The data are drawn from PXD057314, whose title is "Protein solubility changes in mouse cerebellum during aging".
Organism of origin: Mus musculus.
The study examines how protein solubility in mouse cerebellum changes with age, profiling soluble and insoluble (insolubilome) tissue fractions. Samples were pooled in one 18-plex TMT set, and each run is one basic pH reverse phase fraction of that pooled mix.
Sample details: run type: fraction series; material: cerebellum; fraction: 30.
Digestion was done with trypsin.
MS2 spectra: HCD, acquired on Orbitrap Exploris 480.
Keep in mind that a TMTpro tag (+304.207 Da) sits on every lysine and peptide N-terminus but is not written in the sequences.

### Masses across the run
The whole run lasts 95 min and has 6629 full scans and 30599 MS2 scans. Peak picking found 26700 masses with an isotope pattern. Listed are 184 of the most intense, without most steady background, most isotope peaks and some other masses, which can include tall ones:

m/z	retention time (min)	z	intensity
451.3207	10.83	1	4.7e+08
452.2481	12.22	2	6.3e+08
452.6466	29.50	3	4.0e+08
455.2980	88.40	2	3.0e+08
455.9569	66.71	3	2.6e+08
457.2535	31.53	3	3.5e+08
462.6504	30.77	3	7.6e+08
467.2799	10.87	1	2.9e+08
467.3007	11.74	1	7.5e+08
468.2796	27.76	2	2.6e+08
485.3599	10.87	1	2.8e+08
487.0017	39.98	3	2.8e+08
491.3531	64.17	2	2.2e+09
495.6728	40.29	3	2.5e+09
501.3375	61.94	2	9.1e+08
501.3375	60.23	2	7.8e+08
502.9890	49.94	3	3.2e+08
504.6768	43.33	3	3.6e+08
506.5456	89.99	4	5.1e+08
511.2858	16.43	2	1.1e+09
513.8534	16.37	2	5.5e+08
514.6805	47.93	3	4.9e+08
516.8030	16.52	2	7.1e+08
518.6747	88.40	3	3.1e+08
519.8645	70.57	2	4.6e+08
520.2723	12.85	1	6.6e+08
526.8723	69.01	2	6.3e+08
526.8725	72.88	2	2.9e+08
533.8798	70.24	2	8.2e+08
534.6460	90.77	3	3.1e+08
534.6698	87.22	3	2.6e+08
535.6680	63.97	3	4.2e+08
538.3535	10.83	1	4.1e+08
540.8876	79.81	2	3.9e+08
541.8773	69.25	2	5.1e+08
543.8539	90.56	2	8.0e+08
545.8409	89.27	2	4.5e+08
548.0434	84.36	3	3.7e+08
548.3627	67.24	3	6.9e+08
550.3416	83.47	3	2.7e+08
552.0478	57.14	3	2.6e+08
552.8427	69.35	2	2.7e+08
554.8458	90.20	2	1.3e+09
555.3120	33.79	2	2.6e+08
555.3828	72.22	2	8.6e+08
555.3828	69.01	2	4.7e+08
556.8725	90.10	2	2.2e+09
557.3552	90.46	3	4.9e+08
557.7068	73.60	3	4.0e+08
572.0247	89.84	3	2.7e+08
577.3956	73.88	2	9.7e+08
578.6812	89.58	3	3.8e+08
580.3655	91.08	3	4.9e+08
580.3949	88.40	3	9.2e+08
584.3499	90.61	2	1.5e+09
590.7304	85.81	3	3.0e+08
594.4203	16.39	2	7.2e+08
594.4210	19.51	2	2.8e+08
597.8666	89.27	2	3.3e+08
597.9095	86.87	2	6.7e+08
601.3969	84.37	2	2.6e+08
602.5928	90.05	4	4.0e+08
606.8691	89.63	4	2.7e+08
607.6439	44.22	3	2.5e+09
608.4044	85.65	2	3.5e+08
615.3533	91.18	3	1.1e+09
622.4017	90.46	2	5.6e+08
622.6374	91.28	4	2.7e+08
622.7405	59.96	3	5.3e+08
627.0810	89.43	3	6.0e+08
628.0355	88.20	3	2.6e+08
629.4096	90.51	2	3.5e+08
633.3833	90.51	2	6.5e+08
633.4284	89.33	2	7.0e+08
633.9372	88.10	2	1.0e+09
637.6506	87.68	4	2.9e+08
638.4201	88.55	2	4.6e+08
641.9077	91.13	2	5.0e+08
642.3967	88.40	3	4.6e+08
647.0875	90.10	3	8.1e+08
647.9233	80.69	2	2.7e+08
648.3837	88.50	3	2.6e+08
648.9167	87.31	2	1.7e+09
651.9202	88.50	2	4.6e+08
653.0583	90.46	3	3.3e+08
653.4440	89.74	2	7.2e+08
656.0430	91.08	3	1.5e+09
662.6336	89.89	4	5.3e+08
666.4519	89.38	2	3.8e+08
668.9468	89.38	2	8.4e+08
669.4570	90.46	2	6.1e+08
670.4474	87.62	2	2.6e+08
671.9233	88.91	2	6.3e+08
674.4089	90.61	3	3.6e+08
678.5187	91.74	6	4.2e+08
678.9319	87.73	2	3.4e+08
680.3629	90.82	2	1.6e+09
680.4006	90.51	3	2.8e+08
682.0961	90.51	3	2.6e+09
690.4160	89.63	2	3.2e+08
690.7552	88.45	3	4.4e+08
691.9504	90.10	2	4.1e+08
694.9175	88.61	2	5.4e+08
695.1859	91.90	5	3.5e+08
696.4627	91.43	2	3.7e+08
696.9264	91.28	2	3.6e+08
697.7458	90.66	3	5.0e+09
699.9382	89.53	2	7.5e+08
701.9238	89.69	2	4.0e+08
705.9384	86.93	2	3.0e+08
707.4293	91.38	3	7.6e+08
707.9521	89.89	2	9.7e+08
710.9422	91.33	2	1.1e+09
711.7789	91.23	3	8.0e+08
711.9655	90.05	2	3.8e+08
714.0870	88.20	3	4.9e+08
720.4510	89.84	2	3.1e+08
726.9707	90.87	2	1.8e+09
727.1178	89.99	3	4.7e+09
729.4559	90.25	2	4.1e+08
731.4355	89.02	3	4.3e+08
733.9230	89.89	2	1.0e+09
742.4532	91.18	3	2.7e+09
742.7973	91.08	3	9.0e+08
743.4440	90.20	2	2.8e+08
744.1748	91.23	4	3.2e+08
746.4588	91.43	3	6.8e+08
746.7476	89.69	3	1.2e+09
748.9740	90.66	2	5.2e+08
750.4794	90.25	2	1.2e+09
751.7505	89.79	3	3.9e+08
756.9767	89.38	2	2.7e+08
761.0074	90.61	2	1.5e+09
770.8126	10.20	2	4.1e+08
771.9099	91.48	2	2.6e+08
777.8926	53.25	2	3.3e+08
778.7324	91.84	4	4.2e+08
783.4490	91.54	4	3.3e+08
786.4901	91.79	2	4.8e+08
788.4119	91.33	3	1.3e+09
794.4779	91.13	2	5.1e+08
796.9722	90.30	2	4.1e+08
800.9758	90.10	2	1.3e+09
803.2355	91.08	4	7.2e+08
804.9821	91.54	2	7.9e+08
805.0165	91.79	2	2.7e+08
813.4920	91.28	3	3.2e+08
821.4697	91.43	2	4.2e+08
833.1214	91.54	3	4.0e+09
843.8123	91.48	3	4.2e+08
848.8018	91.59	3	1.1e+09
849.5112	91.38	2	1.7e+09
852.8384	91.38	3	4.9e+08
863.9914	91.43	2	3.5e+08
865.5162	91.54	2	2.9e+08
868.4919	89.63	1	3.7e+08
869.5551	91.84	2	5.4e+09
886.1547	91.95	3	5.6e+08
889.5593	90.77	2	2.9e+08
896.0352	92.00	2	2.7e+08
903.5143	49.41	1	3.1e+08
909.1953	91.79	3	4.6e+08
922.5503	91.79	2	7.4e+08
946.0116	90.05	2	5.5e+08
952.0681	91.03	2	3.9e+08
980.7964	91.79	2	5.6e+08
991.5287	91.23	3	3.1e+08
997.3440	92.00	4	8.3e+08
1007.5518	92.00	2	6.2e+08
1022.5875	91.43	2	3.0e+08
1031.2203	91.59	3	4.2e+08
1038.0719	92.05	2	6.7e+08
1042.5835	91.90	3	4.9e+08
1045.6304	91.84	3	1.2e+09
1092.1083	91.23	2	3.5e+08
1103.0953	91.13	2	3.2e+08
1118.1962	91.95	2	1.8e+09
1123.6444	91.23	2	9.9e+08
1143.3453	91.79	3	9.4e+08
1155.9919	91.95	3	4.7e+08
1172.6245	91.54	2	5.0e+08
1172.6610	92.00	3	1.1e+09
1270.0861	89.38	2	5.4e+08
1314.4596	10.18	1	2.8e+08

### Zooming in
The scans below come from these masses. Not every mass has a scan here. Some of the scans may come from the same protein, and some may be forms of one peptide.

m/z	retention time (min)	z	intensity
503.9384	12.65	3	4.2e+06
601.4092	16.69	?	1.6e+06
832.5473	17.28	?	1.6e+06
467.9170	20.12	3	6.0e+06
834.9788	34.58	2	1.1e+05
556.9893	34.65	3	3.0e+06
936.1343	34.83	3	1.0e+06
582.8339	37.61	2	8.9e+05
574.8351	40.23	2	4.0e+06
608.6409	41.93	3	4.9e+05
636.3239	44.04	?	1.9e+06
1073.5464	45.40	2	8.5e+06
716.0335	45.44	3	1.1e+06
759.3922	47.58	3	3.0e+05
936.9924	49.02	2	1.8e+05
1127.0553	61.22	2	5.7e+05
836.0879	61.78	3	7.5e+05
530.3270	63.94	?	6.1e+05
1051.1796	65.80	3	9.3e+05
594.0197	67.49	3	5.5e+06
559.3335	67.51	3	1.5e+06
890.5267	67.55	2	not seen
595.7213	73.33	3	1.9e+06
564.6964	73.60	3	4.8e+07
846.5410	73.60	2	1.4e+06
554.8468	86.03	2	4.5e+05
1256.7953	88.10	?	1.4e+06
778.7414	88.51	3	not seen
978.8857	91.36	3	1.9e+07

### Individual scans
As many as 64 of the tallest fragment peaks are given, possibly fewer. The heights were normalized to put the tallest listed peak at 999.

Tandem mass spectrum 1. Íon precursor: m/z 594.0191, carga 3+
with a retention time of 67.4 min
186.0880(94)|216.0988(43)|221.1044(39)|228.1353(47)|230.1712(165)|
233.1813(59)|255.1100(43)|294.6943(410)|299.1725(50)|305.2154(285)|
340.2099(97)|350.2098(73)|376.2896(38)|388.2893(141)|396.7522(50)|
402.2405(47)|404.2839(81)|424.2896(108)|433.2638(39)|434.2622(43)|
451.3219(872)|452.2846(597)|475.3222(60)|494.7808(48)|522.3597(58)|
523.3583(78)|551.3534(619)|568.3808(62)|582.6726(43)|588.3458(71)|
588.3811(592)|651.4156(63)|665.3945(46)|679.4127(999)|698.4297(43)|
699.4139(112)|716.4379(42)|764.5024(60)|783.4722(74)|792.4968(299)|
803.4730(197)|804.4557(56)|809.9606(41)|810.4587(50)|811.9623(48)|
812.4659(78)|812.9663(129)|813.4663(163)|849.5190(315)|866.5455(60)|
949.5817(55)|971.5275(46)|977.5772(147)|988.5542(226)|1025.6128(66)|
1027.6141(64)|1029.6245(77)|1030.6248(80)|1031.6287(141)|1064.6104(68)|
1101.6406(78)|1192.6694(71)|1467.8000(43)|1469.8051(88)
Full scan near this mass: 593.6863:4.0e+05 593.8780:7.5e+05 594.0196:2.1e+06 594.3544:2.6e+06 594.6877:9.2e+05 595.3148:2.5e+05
Peak annotations:
451.32 → y1 +K
588.38 → y2 +H
294.69 → y2(2+)
716.44 → y3 +Q
803.47 → y4 +S
402.24 → y4(2+)
988.55 → y6 +GQ
494.78 → y6(2+)
1101.64 → y7 +L
452.28 → b1 +F
551.35 → b2 +V
679.41 → b3 +Q
792.50 → b4 +L
849.52 → b5 +G
977.58 → b6 +Q
1064.61 → b7 +S
1192.67 → b8 +Q
698.43 → y3-H2O
699.41 → y3-NH3
350.21 → y3-NH3(2+)
971.53 → y6-NH3
424.29 → a1
523.36 → a2
651.42 → a3
764.50 → a4
949.58 → a6
588.35 → parent-NH3(3+)
186.09 → int(GQ)
216.10 → int(QS)
228.14 → int(VQ)
299.17 → int(QLG)
305.22 → intact tag
Candidate: FVQLGQSQHK [0.99]
From: Polyphosphoinositide phosphatase (Fig4, Q91WF7)

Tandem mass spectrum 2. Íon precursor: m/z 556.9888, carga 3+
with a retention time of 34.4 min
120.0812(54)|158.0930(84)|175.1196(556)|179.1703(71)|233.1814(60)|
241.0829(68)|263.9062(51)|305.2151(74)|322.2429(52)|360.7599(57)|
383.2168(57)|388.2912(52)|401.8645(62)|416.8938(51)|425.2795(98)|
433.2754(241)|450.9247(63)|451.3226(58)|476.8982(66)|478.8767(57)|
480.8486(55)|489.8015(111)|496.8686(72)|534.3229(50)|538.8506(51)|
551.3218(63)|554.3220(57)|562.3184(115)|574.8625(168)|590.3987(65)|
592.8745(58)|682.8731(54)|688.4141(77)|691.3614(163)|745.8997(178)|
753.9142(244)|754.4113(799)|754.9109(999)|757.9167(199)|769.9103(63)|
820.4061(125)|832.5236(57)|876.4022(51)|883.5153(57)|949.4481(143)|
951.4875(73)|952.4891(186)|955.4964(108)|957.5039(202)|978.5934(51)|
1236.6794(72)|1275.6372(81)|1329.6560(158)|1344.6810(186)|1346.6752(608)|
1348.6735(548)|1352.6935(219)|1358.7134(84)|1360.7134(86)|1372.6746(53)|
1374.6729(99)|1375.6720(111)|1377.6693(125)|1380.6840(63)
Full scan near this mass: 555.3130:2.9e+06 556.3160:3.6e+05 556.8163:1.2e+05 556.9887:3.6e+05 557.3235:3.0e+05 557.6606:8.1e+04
Peak annotations:
175.12 → y1 +R
360.76 → y3(2+) +IK
425.28 → y4(2+) +E
978.59 → y5 +E
489.80 → y5(2+)
554.32 → y6(2+) +E
1236.68 → y7 +E
433.28 → b1 +Q
562.32 → b2 +E
691.36 → b3 +E
820.41 → b4 +E
949.45 → b5 +E
158.09 → y1-NH3
590.40 → y2-NH3
832.52 → y4-NH3
534.32 → a2
305.22 → intact tag
Candidate: QEEEEIKR [0.99]
From: IQ motif and SEC7 domain-containing protein 2 (Iqsec2, Q5DU25)

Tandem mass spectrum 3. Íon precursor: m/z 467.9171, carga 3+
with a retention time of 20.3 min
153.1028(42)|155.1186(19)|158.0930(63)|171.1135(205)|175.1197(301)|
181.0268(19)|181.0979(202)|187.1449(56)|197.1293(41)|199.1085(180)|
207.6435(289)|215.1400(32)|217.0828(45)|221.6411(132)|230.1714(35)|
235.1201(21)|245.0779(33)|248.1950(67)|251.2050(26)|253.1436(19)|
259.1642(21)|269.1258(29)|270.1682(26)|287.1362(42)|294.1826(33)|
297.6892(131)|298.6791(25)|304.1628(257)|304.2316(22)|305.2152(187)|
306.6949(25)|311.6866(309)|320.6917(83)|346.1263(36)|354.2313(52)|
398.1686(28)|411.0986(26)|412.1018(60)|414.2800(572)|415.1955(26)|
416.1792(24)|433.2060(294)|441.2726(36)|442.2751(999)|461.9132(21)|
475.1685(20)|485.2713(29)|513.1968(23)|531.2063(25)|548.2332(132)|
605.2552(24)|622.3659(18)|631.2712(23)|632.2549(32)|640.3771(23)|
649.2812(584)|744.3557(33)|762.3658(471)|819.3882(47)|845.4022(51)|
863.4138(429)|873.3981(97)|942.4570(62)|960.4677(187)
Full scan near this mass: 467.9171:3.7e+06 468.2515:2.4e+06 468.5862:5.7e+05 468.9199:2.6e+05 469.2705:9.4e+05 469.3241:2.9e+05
Peak annotations:
175.12 → y1 +R
304.16 → y2 +E
433.21 → y3 +E
548.23 → y4 +D
649.28 → y5 +T
762.37 → y6 +I
863.41 → y7 +T
960.47 → y8 +P
442.28 → b1 +H
221.64 → b1(2+)
270.17 → b2(2+) +P
640.38 → b3 +T
320.69 → b3(2+)
485.27 → b6(2+) +ITD
158.09 → y1-NH3
287.14 → y2-NH3
415.20 → y3-H2O
416.18 → y3-NH3
531.21 → y4-NH3
631.27 → y5-H2O
632.25 → y5-NH3
744.36 → y6-H2O
845.40 → y7-H2O
942.46 → y8-H2O
622.37 → b3-H2O
311.69 → b3-H2O(2+)
414.28 → a1
461.91 → parent-H2O(3+)
171.11 → int(PT-CO)
181.10 → int(PT-H2O)
187.14 → int(TI-CO)
197.13 → int(TI-H2O)
199.11 → int(PT)
215.14 → int(TI)
217.08 → int(TD)
245.08 → int(DE)
346.13 → int(TDE)
475.17 → int(TDEE)
305.22 → intact tag
Candidate: HPTITDEER [0.99]
From: Vesicular glutamate transporter 2 (Slc17a6, Q8BLE7)

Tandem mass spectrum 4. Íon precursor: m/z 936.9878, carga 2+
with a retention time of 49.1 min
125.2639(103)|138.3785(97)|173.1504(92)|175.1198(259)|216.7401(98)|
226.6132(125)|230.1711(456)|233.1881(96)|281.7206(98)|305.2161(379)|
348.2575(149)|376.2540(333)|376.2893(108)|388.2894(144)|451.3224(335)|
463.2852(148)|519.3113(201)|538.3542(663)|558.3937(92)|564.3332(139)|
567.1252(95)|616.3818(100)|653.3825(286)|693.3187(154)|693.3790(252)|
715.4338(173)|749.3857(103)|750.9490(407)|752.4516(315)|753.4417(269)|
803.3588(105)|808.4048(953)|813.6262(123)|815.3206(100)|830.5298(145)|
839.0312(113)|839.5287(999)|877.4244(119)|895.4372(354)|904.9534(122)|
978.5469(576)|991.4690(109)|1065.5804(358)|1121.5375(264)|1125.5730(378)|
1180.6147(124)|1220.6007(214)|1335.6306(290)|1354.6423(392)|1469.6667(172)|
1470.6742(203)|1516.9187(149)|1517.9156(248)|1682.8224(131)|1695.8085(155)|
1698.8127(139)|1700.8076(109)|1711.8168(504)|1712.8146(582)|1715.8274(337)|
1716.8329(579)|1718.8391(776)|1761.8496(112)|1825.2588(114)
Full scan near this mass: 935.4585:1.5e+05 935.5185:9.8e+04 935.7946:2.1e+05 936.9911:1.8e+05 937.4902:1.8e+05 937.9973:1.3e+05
Peak annotations:
451.32 → y1 +K
538.35 → y2 +S
653.38 → y3 +D
752.45 → y4 +V
978.55 → y6 +PE
1065.58 → y7 +S
1180.61 → y8 +D
376.25 → b1 +A
463.29 → b2 +S
564.33 → b3 +T
693.38 → b4 +E
808.40 → b5 +D
895.44 → b6 +S
1121.54 → b8 +PE
1220.60 → b9 +V
1335.63 → b10 +D
877.42 → b6-H2O
348.26 → a1
305.22 → intact tag
Candidate: ASTEDSPEVDSK [0.90]
From: Transient receptor potential cation channel subfamily M member 7 (Trpm7, Q923J1)
Probable second peptide in the scan: VDNDENEHQLSLR/2 at m/z 936.98, with y1 175.12, b2 519.31, y5 616.38, y6 753.44, b6 991.47, y9 1125.57, y11 1354.64, y12 1469.67

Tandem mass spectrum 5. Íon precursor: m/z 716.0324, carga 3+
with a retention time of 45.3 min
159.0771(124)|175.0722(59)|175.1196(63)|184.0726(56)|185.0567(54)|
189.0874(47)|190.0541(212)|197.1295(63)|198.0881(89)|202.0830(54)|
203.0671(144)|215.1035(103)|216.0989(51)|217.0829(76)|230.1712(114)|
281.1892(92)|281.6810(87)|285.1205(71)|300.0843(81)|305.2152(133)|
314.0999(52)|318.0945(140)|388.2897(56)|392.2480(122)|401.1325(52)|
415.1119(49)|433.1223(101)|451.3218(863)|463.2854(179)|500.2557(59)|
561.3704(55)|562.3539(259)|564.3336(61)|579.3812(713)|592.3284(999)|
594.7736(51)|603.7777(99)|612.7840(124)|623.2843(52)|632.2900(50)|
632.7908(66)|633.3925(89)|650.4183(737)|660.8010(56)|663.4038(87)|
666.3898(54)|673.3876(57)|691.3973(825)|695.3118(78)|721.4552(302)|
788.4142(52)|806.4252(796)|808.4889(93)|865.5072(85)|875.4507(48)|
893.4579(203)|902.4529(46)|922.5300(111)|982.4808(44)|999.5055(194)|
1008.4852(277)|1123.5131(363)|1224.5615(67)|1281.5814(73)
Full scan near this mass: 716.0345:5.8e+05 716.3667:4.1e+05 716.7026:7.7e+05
Peak annotations:
451.32 → y1 +K
579.38 → y2 +Q
650.42 → y3 +A
721.46 → y4 +A
808.49 → y5 +S
865.51 → y6 +G
922.53 → y7 +G
392.25 → b1 +S
463.29 → b2 +A
592.33 → b3 +E
691.40 → b4 +V
806.43 → b5 +D
893.46 → b6 +S
1008.49 → b7 +D
1123.51 → b8 +D
1224.56 → b9 +T
1281.58 → b10 +G
561.37 → y2-H2O
562.35 → y2-NH3
281.68 → y2-NH3(2+)
633.39 → y3-NH3
673.39 → b4-H2O
788.41 → b5-H2O
875.45 → b6-H2O
564.33 → a3
663.40 → a4
159.08 → int(TG)
175.07 → int(DS-CO)
184.07 → int(GGS-H2O)
185.06 → int(DS-H2O)
189.09 → int(DT-CO)
198.09 → int(TGG-H2O)
202.08 → int(GGS)
203.07 → int(DS)
215.10 → int(VD)
216.10 → int(TGG)
217.08 → int(DT)
300.08 → int(DSD-H2O)
318.09 → int(DSD)
433.12 → int(DSDD)
305.22 → intact tag
Candidate: SAEVDSDDTGGSAAQK [0.99]
From: Kinesin-1 heavy chain (Kif5b, Q61768)

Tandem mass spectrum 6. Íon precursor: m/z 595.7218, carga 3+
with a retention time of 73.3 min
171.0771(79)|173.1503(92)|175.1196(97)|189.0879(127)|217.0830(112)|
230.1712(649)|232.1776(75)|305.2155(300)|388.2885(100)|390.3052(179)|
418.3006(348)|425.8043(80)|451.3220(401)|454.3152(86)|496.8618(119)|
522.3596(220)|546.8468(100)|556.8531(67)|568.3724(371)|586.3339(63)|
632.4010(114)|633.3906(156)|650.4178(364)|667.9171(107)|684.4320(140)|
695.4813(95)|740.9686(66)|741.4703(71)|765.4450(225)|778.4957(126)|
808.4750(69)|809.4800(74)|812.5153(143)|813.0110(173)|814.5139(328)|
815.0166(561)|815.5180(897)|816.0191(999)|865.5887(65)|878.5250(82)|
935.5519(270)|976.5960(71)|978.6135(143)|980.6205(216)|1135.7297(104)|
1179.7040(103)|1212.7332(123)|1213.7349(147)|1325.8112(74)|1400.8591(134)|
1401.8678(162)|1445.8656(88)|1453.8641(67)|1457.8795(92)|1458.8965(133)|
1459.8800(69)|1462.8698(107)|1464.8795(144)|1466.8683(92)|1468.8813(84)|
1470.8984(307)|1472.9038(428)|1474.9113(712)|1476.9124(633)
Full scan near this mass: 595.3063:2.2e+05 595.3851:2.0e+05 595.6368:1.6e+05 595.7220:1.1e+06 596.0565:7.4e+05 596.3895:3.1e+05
Peak annotations:
451.32 → y1 +K
522.36 → y2 +A
650.42 → y3 +Q
765.45 → y4 +D
878.53 → y5 +L
935.55 → y6 +G
684.43 → y7(2+) +K
418.30 → b1 +I
425.80 → b2(2+) +K
454.32 → b3(2+) +G
1135.73 → b5 +LD
568.37 → b5(2+)
632.40 → b6(2+) +Q
667.92 → b7(2+) +A
633.39 → y3-NH3
390.31 → a1
305.22 → intact tag
Candidate: IKGLDQAK [0.99]
From: Queuine tRNA-ribosyltransferase accessory subunit 2 (Qtrt2, B8ZXI1)

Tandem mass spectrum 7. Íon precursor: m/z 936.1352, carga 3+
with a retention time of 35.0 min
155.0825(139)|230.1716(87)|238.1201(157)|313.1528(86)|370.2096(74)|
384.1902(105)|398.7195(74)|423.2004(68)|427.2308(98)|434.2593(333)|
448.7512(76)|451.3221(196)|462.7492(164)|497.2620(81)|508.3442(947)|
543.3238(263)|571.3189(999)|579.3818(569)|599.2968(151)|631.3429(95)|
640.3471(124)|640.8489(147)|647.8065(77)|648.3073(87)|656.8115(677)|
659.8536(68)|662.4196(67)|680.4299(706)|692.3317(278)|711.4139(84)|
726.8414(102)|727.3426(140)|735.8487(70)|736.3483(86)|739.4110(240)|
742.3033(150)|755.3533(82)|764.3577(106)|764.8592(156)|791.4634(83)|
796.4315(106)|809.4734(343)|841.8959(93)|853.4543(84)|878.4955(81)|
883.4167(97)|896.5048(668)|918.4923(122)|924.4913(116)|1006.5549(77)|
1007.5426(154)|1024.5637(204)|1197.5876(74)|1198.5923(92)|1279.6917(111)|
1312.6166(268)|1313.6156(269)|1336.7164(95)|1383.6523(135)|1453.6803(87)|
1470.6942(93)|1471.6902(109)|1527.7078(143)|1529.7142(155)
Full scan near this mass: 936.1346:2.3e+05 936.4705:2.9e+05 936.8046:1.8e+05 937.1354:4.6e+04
Peak annotations:
451.32 → y1 +K
508.34 → y2 +G
579.38 → y3 +A
680.43 → y4 +T
809.47 → y5 +E
896.50 → y6 +S
1024.56 → y7 +Q
1279.69 → y10 +PGT
640.35 → y10(2+)
1336.72 → y11 +G
434.26 → b1 +E
571.32 → b2 +H
739.41 → b4 +PA
370.21 → b4(2+)
796.43 → b5 +G
398.72 → b5(2+)
853.45 → b6 +G
427.23 → b6(2+)
924.49 → b7 +A
462.75 → b7(2+)
1197.59 → b10 +SGE
599.30 → b10(2+)
1312.62 → b11 +D
656.81 → b11(2+)
1383.65 → b12 +A
692.33 → b12(2+)
1470.69 → b13 +S
735.85 → b13(2+)
1527.71 → b14 +G
764.36 → b14(2+)
662.42 → y4-H2O
791.46 → y5-H2O
878.50 → y6-H2O
1006.55 → y7-H2O
1007.54 → y7-NH3
631.34 → y10-H2O(2+)
659.85 → y11-H2O(2+)
497.26 → b8-H2O(2+)
647.81 → b11-H2O(2+)
726.84 → b13-H2O(2+)
755.35 → b14-H2O(2+)
543.32 → a2
711.41 → a4
155.08 → int(GP)
313.15 → int(ASGP)
384.19 → int(PGTQ)
640.85 → y10(2+) isotope
648.31 → b11-H2O(2+) isotope
727.34 → b13-H2O(2+) isotope
736.35 → b13(2+) isotope
764.86 → b14(2+) isotope
1198.59 → b10 isotope
1313.62 → b11 isotope
1471.69 → b13 isotope
Candidate: EHPAGGASGEDASGPGTQSETAGK [0.99]
From: Nuclear mitotic apparatus protein 1 (Numa1, E9Q7G0)

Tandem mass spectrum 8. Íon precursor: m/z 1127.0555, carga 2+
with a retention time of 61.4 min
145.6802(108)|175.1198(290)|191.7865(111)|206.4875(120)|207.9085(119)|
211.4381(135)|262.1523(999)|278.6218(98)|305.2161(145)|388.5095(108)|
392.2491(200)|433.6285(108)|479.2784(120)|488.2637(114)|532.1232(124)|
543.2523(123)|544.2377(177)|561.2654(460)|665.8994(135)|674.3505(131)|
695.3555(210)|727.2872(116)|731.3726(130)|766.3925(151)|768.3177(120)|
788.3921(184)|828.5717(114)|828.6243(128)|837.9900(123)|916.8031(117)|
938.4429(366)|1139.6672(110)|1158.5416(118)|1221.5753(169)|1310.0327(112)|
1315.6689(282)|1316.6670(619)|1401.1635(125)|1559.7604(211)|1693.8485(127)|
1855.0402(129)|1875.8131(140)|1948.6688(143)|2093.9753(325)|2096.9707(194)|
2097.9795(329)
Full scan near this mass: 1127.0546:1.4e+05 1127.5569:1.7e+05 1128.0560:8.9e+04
Peak annotations:
175.12 → y1 +R
262.15 → y2 +S
561.27 → y5 +PSD
674.35 → y6 +I
731.37 → y7 +G
788.39 → y8 +G
1315.67 → y15
392.25 → b1 +S
479.28 → b2 +S
695.36 → b4 +SE
766.39 → b5 +A
938.44 → b7 +GD
543.25 → y5-H2O
544.24 → y5-NH3
305.22 → intact tag
Candidate: SSSEAGDGSGVGAVGGIPSDSR [0.99]
From: Tyrosine-protein kinase receptor TYRO3 (Tyro3, P55144)

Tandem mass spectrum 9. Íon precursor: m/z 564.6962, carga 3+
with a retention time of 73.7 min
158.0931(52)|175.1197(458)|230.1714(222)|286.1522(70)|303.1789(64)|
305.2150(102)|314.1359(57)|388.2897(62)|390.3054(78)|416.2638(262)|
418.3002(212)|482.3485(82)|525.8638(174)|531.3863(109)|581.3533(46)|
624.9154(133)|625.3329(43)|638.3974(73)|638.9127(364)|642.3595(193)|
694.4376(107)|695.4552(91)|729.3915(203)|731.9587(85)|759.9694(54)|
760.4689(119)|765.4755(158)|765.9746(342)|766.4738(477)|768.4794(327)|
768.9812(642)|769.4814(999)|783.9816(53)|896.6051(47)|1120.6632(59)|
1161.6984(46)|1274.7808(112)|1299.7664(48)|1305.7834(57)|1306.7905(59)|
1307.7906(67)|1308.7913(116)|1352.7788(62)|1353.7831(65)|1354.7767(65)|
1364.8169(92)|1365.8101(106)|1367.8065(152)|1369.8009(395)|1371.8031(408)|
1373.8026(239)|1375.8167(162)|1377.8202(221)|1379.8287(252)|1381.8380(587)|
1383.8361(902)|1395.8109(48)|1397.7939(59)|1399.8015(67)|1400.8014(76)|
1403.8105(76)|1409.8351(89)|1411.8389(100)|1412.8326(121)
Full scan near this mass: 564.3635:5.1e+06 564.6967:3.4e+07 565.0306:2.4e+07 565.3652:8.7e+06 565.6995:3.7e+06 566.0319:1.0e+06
Peak annotations:
175.12 → y1 +R
303.18 → y2 +Q
416.26 → y3 +I
642.36 → y5 +PE
729.39 → y6 +S
1161.70 → y7 +K
581.35 → y7(2+)
1274.78 → y8 +L
418.30 → b1 +I
531.39 → b2 +L
482.35 → b3(2+) +K
525.86 → b4(2+) +S
638.91 → b6(2+) +PE
695.46 → b7(2+) +I
158.09 → y1-NH3
286.15 → y2-NH3
625.33 → y5-NH3
390.31 → a1
314.14 → int(SPE)
305.22 → intact tag
Candidate: ILKSPEIQR [0.99]
From: Large ribosomal subunit protein uL4 (Rpl4, Q9D8E6)

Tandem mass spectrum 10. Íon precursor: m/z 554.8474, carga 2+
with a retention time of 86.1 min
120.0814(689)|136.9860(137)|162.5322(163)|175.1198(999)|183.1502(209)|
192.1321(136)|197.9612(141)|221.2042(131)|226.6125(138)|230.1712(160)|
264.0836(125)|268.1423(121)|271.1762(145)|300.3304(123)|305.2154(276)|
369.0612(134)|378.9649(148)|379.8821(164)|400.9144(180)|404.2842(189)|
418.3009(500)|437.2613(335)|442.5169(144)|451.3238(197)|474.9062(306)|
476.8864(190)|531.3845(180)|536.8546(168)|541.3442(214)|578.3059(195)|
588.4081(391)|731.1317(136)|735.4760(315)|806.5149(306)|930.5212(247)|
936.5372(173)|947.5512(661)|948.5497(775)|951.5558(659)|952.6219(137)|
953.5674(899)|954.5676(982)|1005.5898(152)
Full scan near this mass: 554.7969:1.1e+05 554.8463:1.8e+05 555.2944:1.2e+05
Peak annotations:
175.12 → y1 +R
578.31 → y5
418.30 → b1 +L
531.38 → b2 +I
588.41 → b3 +G
735.48 → b4 +F
806.51 → b5 +A
120.08 → immonium F
305.22 → intact tag
Candidate: LIGFAQR [0.85]
From: H(+)/Cl(-) exchange transporter 4 (Clcn4, Q61418)

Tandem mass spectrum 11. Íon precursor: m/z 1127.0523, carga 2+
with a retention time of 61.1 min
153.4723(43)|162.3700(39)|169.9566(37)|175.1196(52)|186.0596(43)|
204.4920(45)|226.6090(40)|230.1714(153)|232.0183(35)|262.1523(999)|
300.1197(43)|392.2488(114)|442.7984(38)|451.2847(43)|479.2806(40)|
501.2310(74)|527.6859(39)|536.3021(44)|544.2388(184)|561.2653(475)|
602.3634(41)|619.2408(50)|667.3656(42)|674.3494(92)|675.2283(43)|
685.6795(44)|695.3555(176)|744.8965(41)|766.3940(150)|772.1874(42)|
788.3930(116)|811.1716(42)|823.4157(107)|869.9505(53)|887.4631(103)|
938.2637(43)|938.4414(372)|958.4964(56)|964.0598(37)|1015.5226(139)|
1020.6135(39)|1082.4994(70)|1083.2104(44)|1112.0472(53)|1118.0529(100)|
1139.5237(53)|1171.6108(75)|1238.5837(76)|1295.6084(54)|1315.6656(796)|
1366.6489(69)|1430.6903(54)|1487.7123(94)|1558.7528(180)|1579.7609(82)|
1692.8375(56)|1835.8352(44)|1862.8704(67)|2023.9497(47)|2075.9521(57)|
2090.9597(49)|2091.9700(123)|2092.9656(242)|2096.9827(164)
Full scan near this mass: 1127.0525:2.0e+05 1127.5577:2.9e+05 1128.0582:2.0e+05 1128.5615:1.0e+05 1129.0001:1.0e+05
Same precursor as scan 8 and at about the same time. The peaks in common include scan 8's b5, b7, y1, y2, y5, y6, y8 and y15.
Peak annotations:
175.12 → y1 +R
262.15 → y2 +S
561.27 → y5 +PSD
674.35 → y6 +I
788.39 → y8 +GG
887.46 → y9 +V
958.50 → y10 +A
1015.52 → y11 +G
1171.61 → y13 +GV
1315.67 → y15 +GS
1430.69 → y16 +D
1487.71 → y17 +G
1558.75 → y18 +A
392.25 → b1 +S
479.28 → b2 +S
695.36 → b4 +SE
766.39 → b5 +A
823.42 → b6 +G
938.44 → b7 +D
1082.50 → b9 +GS
1139.52 → b10 +G
1238.58 → b11 +V
1295.61 → b12 +G
1366.65 → b13 +A
1579.76 → b16 +VGG
1692.84 → b17 +I
544.24 → y5-NH3
451.28 → a2
667.37 → a4
1118.05 → parent-H2O(2+)
300.12 → int(PSD)
Candidate: SSSEAGDGSGVGAVGGIPSDSR [0.99]
From: Tyrosine-protein kinase receptor TYRO3 (Tyro3, P55144)

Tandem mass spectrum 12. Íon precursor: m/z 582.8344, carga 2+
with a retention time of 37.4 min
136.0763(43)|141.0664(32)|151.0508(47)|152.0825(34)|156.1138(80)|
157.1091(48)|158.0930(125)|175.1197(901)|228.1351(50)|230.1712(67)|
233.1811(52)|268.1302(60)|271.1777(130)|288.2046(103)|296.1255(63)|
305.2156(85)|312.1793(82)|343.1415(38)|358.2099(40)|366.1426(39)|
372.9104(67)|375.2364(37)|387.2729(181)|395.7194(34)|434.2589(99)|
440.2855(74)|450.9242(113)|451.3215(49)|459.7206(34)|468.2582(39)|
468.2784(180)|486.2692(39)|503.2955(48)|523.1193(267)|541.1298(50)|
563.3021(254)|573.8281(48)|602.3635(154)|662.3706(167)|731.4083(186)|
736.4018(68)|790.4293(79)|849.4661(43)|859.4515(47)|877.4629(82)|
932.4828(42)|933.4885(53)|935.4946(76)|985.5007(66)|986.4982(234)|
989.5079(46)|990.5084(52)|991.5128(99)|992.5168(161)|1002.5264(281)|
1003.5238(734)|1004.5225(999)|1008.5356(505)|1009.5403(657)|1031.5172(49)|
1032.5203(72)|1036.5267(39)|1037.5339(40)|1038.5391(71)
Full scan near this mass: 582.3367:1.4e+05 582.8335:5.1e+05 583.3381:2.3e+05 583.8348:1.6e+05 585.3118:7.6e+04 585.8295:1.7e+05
Peak annotations:
175.12 → y1 +R
288.20 → y2 +L
375.24 → y3 +S
503.30 → y4 +Q
602.36 → y5 +V
731.41 → y6 +E
434.26 → b1 +E
563.30 → b2 +E
662.37 → b3 +V
790.43 → b4 +Q
877.46 → b5 +S
157.11 → y1-H2O
158.09 → y1-NH3
271.18 → y2-NH3
358.21 → y3-NH3
486.27 → y4-NH3
859.45 → b5-H2O
849.47 → a5
573.83 → parent-H2O(2+)
305.22 → intact tag
Candidate: EEVQSLR [0.90]; or EEVQSIR [0.10]
These differ only by I and L, which have the same mass.
From: Nuclear mitotic apparatus protein 1 (Numa1, E9Q7G0) (or a close relative)

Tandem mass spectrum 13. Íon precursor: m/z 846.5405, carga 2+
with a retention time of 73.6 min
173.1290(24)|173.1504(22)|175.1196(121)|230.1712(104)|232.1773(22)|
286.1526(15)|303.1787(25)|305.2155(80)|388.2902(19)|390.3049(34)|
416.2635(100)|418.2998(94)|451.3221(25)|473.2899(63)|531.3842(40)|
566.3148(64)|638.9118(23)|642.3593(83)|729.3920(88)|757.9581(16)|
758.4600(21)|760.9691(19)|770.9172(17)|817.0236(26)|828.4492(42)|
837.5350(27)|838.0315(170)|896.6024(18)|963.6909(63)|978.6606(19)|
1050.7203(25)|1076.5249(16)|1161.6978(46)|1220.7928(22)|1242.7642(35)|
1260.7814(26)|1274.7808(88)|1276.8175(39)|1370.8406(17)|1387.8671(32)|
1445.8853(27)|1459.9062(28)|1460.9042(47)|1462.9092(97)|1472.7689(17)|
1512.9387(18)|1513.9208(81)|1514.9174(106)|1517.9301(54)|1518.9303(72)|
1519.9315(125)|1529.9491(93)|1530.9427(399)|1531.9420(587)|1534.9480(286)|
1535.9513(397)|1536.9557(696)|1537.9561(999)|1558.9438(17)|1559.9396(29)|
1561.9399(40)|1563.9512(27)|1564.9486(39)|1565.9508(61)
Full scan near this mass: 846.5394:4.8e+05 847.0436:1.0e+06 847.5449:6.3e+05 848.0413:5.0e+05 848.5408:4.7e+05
The same neutral mass as scan 9, in a different charge state and at about the same time. The peaks in common include that scan's b6(2+), y1, y2, y3, y5, y6, y7 and y8.
Peak annotations:
175.12 → y1 +R
303.18 → y2 +Q
416.26 → y3 +I
642.36 → y5 +PE
729.39 → y6 +S
1161.70 → y7 +K
1274.78 → y8 +L
418.30 → b1 +I
531.38 → b2 +L
963.69 → b3 +K
1050.72 → b4 +S
1276.82 → b6 +PE
638.91 → b6(2+)
286.15 → y2-NH3
390.30 → a1
837.54 → parent-H2O(2+)
838.03 → parent-NH3(2+)
305.22 → intact tag
Candidate: ILKSPEIQR [0.99]
From: Large ribosomal subunit protein uL4 (Rpl4, Q9D8E6)

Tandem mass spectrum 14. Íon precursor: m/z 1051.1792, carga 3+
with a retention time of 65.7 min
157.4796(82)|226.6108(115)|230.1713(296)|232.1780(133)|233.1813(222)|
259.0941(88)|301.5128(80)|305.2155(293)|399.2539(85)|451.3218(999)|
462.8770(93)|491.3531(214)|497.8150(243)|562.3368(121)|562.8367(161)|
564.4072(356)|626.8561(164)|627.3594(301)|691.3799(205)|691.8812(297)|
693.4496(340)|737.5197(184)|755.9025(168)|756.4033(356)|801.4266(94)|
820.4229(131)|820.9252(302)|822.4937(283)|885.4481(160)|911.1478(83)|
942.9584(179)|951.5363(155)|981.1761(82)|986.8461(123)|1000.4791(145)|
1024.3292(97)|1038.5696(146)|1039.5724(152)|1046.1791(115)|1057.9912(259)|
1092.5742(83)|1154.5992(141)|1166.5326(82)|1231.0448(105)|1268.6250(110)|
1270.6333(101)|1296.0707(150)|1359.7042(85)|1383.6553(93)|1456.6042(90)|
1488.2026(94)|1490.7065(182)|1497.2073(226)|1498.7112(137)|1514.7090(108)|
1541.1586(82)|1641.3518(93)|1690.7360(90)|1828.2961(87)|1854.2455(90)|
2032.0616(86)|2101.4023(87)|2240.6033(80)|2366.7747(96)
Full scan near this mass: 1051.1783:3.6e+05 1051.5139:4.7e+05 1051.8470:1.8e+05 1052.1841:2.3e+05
Peak annotations:
451.32 → y1 +K
564.41 → y2 +I
693.45 → y3 +E
822.49 → y4 +E
951.54 → y5 +E
1038.57 → y6 +S
1268.63 → y8 +DD
1383.66 → y9 +D
737.52 → b1 +K
497.82 → b4(2+) +GAE
562.34 → b5(2+) +E
626.86 → b6(2+) +E
691.38 → b7(2+) +E
755.90 → b8(2+) +E
820.42 → b9(2+) +E
305.22 → intact tag
562.84 → b5(2+) isotope
691.88 → b7(2+) isotope
1039.57 → y6 isotope
Candidate: KGAEEEEEEEDDDSEEEIK [0.99]
From: Dematin (Dmtn, Q9WV69)

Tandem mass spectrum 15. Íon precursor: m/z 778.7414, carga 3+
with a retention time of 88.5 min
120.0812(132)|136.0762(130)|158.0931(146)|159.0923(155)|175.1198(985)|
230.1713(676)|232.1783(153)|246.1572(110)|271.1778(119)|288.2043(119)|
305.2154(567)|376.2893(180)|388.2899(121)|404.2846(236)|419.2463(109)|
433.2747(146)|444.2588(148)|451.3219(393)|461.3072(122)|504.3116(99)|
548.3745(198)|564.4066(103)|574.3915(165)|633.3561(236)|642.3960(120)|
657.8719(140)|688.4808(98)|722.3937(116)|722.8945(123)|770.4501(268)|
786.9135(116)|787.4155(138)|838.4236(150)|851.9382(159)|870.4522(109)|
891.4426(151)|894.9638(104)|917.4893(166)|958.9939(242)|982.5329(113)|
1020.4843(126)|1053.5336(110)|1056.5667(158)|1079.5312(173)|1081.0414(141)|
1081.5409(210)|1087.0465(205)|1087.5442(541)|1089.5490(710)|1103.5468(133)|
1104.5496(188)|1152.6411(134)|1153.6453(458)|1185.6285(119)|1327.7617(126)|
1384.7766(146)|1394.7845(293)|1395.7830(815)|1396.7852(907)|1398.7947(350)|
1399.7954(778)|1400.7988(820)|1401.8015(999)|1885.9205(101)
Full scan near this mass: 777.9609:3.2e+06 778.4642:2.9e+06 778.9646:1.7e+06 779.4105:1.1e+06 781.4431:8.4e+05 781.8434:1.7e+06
Peak annotations:
175.12 → y1 +R
288.20 → y2 +L
419.25 → y3 +M
917.49 → y7
657.87 → y10(2+) +LQR
722.39 → y11(2+) +E
786.91 → y12(2+) +E
433.27 → b1 +Q
504.31 → b2 +A
633.36 → b3 +E
891.44 → b5 +EE
1020.48 → b6 +E
158.09 → y1-NH3
271.18 → y2-NH3
1056.57 → y8-NH3
305.22 → intact tag
722.89 → y11(2+) isotope
787.42 → y12(2+) isotope
Candidate: QAEEEELQREQLQMLR [0.99]
From: Rabenosyn-5 (Rbsn, Q80Y56)

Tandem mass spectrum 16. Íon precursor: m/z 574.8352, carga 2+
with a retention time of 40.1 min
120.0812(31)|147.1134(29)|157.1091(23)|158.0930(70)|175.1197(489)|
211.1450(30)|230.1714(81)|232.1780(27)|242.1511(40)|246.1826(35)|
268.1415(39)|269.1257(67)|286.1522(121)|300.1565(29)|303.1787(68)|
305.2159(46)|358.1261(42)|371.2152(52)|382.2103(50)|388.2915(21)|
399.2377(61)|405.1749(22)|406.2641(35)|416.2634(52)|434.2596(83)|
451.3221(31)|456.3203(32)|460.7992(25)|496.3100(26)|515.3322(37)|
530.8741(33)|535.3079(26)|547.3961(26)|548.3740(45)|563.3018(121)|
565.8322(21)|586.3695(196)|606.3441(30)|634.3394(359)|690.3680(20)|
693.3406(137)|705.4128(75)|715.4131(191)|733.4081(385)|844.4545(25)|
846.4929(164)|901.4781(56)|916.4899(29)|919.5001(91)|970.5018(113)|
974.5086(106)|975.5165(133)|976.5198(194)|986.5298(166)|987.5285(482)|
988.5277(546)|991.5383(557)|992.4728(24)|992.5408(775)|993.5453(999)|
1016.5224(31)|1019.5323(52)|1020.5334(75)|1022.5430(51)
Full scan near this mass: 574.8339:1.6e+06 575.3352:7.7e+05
Peak annotations:
175.12 → y1 +R
303.18 → y2 +Q
416.26 → y3 +L
515.33 → y4 +V
586.37 → y5 +A
715.41 → y6 +E
434.26 → b1 +E
563.30 → b2 +E
634.34 → b3 +A
733.41 → b4 +V
846.49 → b5 +L
157.11 → y1-H2O
158.09 → y1-NH3
286.15 → y2-NH3
399.24 → y3-NH3
406.26 → a1
535.31 → a2
606.34 → a3
705.41 → a4
565.83 → parent-H2O(2+)
300.16 → int(EAV)
305.22 → intact tag
Candidate: EEAVLQR [0.99]
From: Polyphosphoinositide phosphatase (Fig4, Q91WF7) (or a close relative)

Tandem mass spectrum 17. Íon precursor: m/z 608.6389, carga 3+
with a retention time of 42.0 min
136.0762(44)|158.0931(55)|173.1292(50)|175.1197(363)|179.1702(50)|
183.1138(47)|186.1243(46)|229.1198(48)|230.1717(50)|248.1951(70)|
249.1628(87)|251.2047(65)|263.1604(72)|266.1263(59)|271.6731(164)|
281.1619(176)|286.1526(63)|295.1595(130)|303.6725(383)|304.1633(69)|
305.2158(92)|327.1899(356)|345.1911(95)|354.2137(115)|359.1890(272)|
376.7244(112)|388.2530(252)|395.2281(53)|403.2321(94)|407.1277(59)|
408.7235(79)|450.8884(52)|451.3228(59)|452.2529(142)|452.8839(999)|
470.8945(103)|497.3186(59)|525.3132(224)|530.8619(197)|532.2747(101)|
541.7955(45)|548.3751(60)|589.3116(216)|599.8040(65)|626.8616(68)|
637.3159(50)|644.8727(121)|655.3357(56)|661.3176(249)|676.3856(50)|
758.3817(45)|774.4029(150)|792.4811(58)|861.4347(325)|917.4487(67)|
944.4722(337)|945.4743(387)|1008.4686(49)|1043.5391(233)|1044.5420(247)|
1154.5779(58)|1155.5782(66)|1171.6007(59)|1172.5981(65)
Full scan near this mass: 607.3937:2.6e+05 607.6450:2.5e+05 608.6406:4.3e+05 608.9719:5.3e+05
Peak annotations:
175.12 → y1 +R
304.16 → y2 +E
403.23 → y3 +V
532.27 → y4 +E
661.32 → y5 +E
774.40 → y6 +I
861.43 → y7 +S
1008.47 → y8 +M[Oxidation]
452.25 → b1 +M[Oxidation]
589.31 → b2 +H
295.16 → b2(2+)
359.19 → b3(2+) +Q
408.72 → b4(2+) +V
158.09 → y1-NH3
286.15 → y2-H2O
944.47 → y8-CH4SO
1043.54 → y9-CH4SO
1171.60 → y10-CH4SO
525.31 → b2-CH4SO
305.22 → intact tag
945.47 → y8-CH4SO isotope
1044.54 → y9-CH4SO isotope
1172.60 → y10-CH4SO isotope
Candidate: M[Oxidation]HQVM[Oxidation]SIEEVER [0.99]
From: Charged multivesicular body protein 6 (Chmp6, P0C0A3)

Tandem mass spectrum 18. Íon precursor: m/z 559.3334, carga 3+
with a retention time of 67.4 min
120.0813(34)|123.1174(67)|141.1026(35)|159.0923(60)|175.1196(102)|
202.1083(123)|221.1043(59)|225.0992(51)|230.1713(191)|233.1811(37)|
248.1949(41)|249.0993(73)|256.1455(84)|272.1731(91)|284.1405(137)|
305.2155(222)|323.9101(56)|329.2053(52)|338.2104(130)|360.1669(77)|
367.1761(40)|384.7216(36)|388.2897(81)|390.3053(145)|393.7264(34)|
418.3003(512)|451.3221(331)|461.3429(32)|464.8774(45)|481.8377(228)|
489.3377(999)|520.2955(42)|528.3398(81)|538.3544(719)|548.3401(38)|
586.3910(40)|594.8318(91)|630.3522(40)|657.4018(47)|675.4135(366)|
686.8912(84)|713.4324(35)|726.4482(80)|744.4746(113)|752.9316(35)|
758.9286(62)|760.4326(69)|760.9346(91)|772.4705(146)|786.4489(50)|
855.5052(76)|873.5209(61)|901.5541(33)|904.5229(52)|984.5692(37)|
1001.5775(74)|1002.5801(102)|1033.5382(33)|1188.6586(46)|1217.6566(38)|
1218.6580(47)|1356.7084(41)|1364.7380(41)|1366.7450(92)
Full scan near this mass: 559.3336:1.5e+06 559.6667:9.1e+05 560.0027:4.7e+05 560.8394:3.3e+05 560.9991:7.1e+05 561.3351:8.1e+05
Peak annotations:
451.32 → y1 +K
538.35 → y2 +S
675.41 → y3 +H
338.21 → y3(2+)
904.52 → y5 +TQ
418.30 → b1 +I
489.34 → b2 +A
586.39 → b3 +P
772.47 → b4 +W
873.52 → b5 +T
1001.58 → b6 +Q
657.40 → y3-H2O
329.21 → y3-H2O(2+)
786.45 → y4-NH3
393.73 → y4-NH3(2+)
855.51 → b5-H2O
390.31 → a1
461.34 → a2
744.47 → a4
225.10 → int(HS)
256.15 → int(PW-CO)
284.14 → int(PW)
367.18 → int(TQH)
159.09 → immonium W
305.22 → intact tag
Candidate: IAPWTQHSK [0.99]
From: Polyphosphoinositide phosphatase (Fig4, Q91WF7)

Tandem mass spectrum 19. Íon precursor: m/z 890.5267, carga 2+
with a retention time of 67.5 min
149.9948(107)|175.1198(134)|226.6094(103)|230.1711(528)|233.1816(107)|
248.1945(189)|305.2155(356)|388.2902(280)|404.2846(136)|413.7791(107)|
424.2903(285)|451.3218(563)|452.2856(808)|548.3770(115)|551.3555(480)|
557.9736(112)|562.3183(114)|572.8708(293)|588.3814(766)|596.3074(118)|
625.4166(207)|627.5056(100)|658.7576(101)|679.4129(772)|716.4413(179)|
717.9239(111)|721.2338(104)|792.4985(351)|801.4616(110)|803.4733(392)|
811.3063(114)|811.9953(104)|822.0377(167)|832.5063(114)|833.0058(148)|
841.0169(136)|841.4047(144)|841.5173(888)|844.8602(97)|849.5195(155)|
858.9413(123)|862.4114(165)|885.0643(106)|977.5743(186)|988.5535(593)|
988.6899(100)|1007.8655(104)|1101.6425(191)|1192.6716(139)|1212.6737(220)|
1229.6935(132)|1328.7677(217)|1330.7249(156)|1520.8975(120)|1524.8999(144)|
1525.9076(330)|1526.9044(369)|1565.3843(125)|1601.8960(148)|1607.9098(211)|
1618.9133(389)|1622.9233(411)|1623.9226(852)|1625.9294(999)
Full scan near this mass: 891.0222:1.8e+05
The same neutral mass as scan 1, in a different charge state and at about the same time. Shared peaks include scan 1's b6, b8, y1, y2, y3, y4, y6 and y7.
Peak annotations:
451.32 → y1 +K
588.38 → y2 +H
716.44 → y3 +Q
803.47 → y4 +S
988.55 → y6 +GQ
1101.64 → y7 +L
1229.69 → y8 +Q
1328.77 → y9 +V
452.29 → b1 +F
551.36 → b2 +V
679.41 → b3 +Q
792.50 → b4 +L
849.52 → b5 +G
977.57 → b6 +Q
1192.67 → b8 +SQ
1212.67 → y8-NH3
424.29 → a1
305.22 → intact tag
Candidate: FVQLGQSQHK [0.99]
From: Polyphosphoinositide phosphatase (Fig4, Q91WF7)

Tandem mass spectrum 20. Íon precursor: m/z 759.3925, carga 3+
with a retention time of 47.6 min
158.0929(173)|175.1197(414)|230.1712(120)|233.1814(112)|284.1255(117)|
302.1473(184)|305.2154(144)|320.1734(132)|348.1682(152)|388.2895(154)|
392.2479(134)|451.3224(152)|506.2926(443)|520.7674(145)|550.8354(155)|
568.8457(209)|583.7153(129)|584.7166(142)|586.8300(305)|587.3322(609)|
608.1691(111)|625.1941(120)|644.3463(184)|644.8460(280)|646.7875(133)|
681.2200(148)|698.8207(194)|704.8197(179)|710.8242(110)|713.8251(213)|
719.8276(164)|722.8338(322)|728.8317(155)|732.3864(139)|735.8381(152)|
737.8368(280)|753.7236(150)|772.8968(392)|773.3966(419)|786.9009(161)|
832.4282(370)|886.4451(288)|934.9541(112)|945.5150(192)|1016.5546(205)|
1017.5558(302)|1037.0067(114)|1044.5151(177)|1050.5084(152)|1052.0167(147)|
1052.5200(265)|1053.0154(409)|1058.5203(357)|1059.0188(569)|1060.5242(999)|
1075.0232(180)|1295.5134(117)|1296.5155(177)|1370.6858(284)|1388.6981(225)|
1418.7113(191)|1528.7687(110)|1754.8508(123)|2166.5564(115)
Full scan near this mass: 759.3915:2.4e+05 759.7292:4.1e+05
Peak annotations:
175.12 → y1 +R
832.43 → y9
945.52 → y10 +L
1016.55 → y11 +A
586.83 → y12(2+) +R
644.35 → y13(2+) +D
772.90 → y16(2+) +GAE
392.25 → b1 +S
506.29 → b2 +N
732.39 → b4 +PE
786.90 → b13(2+)
886.45 → b15(2+) +QA
158.09 → y1-NH3
302.15 → y3-NH3
1754.85 → b15-NH3
753.72 → parent-NH3(3+)
284.13 → int(PEG)
305.22 → intact tag
644.85 → y13(2+) isotope
773.40 → y16(2+) isotope
Candidate: SNPEGAEDRALGAQASVGSR [0.99]
From: BRISC and BRCA1-A complex member 1 (Babam1, Q3UI43)

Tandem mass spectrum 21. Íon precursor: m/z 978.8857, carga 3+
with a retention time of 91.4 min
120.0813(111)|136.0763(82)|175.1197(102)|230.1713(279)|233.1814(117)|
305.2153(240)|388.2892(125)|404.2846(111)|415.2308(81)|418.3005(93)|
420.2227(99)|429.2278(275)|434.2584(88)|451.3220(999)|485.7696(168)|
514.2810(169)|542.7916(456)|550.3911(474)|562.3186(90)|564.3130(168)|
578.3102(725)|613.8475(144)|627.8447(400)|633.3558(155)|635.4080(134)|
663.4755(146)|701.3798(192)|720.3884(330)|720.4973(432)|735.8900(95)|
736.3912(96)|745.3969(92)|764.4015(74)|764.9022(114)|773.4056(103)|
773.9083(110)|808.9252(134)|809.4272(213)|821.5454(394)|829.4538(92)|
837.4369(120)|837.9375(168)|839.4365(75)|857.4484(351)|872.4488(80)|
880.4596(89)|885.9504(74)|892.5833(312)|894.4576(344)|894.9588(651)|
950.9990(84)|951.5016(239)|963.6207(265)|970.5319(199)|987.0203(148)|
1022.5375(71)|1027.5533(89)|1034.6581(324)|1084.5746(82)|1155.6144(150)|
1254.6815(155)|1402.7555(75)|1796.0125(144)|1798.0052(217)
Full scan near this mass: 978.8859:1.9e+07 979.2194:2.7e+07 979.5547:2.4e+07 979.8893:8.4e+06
Peak annotations:
451.32 → y1 +K
550.39 → y2 +V
663.48 → y3 +L
720.50 → y4 +G
821.55 → y5 +T
892.58 → y6 +A
963.62 → y7 +A
1034.66 → y8 +A
434.26 → b1 +E
562.32 → b2 +Q
633.36 → b3 +A
720.39 → b4 +S
857.45 → b5 +H
429.23 → b5(2+)
970.53 → b6 +L
485.77 → b6(2+)
1027.55 → b7 +G
514.28 → b7(2+)
1084.57 → b8 +G
542.79 → b8(2+)
1155.61 → b9 +A
578.31 → b9(2+)
1254.68 → b10 +V
627.84 → b10(2+)
701.38 → b11(2+) +F
773.41 → b13(2+) +SG
808.93 → b14(2+) +A
837.44 → b15(2+) +G
894.46 → b16(2+) +N
951.00 → b17(2+) +I
839.44 → b5-H2O
420.22 → b5-H2O(2+)
735.89 → b12-H2O(2+)
764.40 → b13-H2O(2+)
885.95 → b16-NH3(2+)
829.45 → a5
120.08 → immonium F
305.22 → intact tag
736.39 → b12-H2O(2+) isotope
764.90 → b13-H2O(2+) isotope
773.91 → b13(2+) isotope
809.43 → b14(2+) isotope
837.94 → b15(2+) isotope
894.96 → b16(2+) isotope
Candidate: EQASHLGGAVFSGAGNIAAATGLVK [0.99]
From: Beta-synuclein (Sncb, Q91ZZ3)

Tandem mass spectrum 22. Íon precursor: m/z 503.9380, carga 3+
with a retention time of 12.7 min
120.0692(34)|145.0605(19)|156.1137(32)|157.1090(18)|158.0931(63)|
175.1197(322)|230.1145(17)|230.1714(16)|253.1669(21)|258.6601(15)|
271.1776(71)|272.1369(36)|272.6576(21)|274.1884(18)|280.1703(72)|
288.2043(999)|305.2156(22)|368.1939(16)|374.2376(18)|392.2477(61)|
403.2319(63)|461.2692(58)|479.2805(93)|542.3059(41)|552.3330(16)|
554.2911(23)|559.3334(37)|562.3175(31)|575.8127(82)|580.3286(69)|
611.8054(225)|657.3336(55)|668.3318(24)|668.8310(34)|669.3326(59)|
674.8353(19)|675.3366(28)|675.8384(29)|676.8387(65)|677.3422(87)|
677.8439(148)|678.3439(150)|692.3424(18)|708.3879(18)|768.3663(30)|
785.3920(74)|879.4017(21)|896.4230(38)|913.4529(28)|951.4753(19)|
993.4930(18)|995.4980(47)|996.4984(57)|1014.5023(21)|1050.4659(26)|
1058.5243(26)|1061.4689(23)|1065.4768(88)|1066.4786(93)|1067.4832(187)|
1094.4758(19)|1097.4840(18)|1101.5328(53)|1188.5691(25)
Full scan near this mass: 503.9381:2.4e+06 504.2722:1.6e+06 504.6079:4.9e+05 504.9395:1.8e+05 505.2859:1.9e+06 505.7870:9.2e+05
Peak annotations:
175.12 → y1 +R
288.20 → y2 +L
403.23 → y3 +D
559.33 → y4 +R
280.17 → y4(2+)
392.25 → b1 +S
479.28 → b2 +S
580.33 → b3 +T
708.39 → b4 +Q
951.48 → b6 +QD
554.29 → b7(2+) +R
611.81 → b8(2+) +D
157.11 → y1-H2O
158.09 → y1-NH3
271.18 → y2-NH3
542.31 → y4-NH3
657.33 → y5-NH3
785.39 → y6-NH3
913.45 → y7-NH3
1014.50 → y8-NH3
1101.53 → y9-NH3
461.27 → b2-H2O
562.32 → b3-H2O
552.33 → a3
230.11 → int(TQ)
272.14 → int(DR)
305.22 → intact tag
Candidate: SSTQQDRDLR [0.99]
From: Neurobeachin (Nbea, Q9EPN1)

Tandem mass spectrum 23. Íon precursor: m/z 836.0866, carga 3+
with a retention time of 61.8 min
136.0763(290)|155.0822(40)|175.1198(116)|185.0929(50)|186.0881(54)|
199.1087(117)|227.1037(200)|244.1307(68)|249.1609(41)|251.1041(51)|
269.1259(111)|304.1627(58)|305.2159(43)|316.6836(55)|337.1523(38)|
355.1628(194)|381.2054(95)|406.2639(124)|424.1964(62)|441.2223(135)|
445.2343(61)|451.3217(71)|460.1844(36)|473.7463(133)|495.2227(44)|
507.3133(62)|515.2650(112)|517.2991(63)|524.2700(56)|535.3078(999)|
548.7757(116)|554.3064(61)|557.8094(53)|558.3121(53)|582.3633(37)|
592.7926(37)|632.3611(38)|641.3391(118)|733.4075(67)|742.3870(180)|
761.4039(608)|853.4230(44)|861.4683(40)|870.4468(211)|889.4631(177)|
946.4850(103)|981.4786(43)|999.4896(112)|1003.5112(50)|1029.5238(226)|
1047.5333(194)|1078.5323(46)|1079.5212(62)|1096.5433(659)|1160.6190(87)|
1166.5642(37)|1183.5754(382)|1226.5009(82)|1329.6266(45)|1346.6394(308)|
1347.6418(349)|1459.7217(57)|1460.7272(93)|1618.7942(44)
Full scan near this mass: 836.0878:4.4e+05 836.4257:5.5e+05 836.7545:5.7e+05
Peak annotations:
175.12 → y1 +R
304.16 → y2 +E
441.22 → y3 +H
554.31 → y4 +L
641.34 → y5 +S
742.39 → y6 +T
870.45 → y7 +Q
999.49 → y8 +E
1096.54 → y9 +P
548.78 → y9(2+)
1183.58 → y10 +S
1346.64 → y11 +Y
1459.72 → y12 +L
406.26 → b1 +T
535.31 → b2 +E
632.36 → b3 +P
761.40 → b4 +E
889.46 → b5 +Q
946.49 → b6 +G
1047.53 → b7 +T
1160.62 → b8 +L
1166.56 → b18(2+)
424.20 → y3-NH3
853.42 → y7-NH3
981.48 → y8-H2O
1078.53 → y9-H2O
1079.52 → y9-NH3
517.30 → b2-H2O
1029.52 → b7-H2O
1618.79 → b12-H2O
507.31 → a2
733.41 → a4
861.47 → a5
185.09 → int(SP)
186.09 → int(QG)
199.11 → int(EP-CO)
227.10 → int(EP)
251.10 → int(YS)
337.15 → int(PEQ-H2O)
355.16 → int(PEQ)
136.08 → immonium Y
305.22 → intact tag
1347.64 → y11 isotope
1460.73 → y12 isotope
Candidate: TEPEQGTLYSPEQTSLHER [0.99]
From: a variant or close relative of Plakophilin-4 (Pkp4, Q68FH0)

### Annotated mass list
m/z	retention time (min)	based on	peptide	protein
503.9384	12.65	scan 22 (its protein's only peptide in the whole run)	SSTQQDRDLR	Nbea (rests on one peptide)
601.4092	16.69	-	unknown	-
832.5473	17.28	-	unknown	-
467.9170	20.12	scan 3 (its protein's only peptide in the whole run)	HPTITDEER	Slc17a6 (rests on one peptide)
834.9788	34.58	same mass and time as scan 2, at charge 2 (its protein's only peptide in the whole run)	QEEEEIKR	Iqsec2 (rests on one peptide)
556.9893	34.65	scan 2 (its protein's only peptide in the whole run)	QEEEEIKR	Iqsec2 (rests on one peptide)
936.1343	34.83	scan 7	EHPAGGASGEDASGPGTQSETAGK	Numa1
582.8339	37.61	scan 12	EEVQSLR	Numa1 (or a close relative)
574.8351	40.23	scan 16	EEAVLQR	Fig4 (or a close relative)
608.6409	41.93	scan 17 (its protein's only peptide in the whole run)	M[Oxidation]HQVM[Oxidation]SIEEVER	Chmp6 (rests on one peptide)
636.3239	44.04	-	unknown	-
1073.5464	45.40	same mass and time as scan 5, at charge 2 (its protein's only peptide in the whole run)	SAEVDSDDTGGSAAQK	Kif5b (rests on one peptide)
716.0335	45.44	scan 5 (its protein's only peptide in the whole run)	SAEVDSDDTGGSAAQK	Kif5b (rests on one peptide)
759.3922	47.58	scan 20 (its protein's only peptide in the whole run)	SNPEGAEDRALGAQASVGSR	Babam1 (rests on one peptide)
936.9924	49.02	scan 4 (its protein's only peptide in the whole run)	ASTEDSPEVDSK	Trpm7 (rests on one peptide)
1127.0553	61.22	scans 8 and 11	SSSEAGDGSGVGAVGGIPSDSR	Tyro3
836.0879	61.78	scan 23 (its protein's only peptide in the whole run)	TEPEQGTLYSPEQTSLHER	a variant or close relative of Pkp4 (rests on one peptide)
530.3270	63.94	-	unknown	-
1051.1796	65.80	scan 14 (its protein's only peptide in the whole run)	KGAEEEEEEEDDDSEEEIK	Dmtn (rests on one peptide)
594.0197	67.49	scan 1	FVQLGQSQHK	Fig4
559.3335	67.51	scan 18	IAPWTQHSK	Fig4
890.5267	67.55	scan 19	FVQLGQSQHK	Fig4
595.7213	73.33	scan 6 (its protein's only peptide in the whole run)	IKGLDQAK	Qtrt2 (rests on one peptide)
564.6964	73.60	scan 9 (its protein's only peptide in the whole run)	ILKSPEIQR	Rpl4 (rests on one peptide)
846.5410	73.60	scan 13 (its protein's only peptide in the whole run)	ILKSPEIQR	Rpl4 (rests on one peptide)
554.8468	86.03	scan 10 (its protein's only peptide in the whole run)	LIGFAQR	Clcn4 (rests on one peptide)
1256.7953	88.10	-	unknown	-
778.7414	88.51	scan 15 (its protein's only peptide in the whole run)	QAEEEELQREQLQMLR	Rbsn (rests on one peptide)
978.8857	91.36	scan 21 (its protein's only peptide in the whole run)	EQASHLGGAVFSGAGNIAAATGLVK	Sncb (rests on one peptide)

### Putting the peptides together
- Scans 1, 16, 18 and 19: 3 peptides of Polyphosphoinositide phosphatase (Fig4, Q91WF7). These scans cover residues 560-568, 733-739 and 821-830 of its 907 residues. 1 of the peptides could also come from a close relative.
- Scans 7 and 12: 2 peptides of Nuclear mitotic apparatus protein 1 (Numa1, E9Q7G0). These scans cover residues 1087-1110 and 1288-1294 of its 2094 residues. 1 of the peptides could also come from a close relative.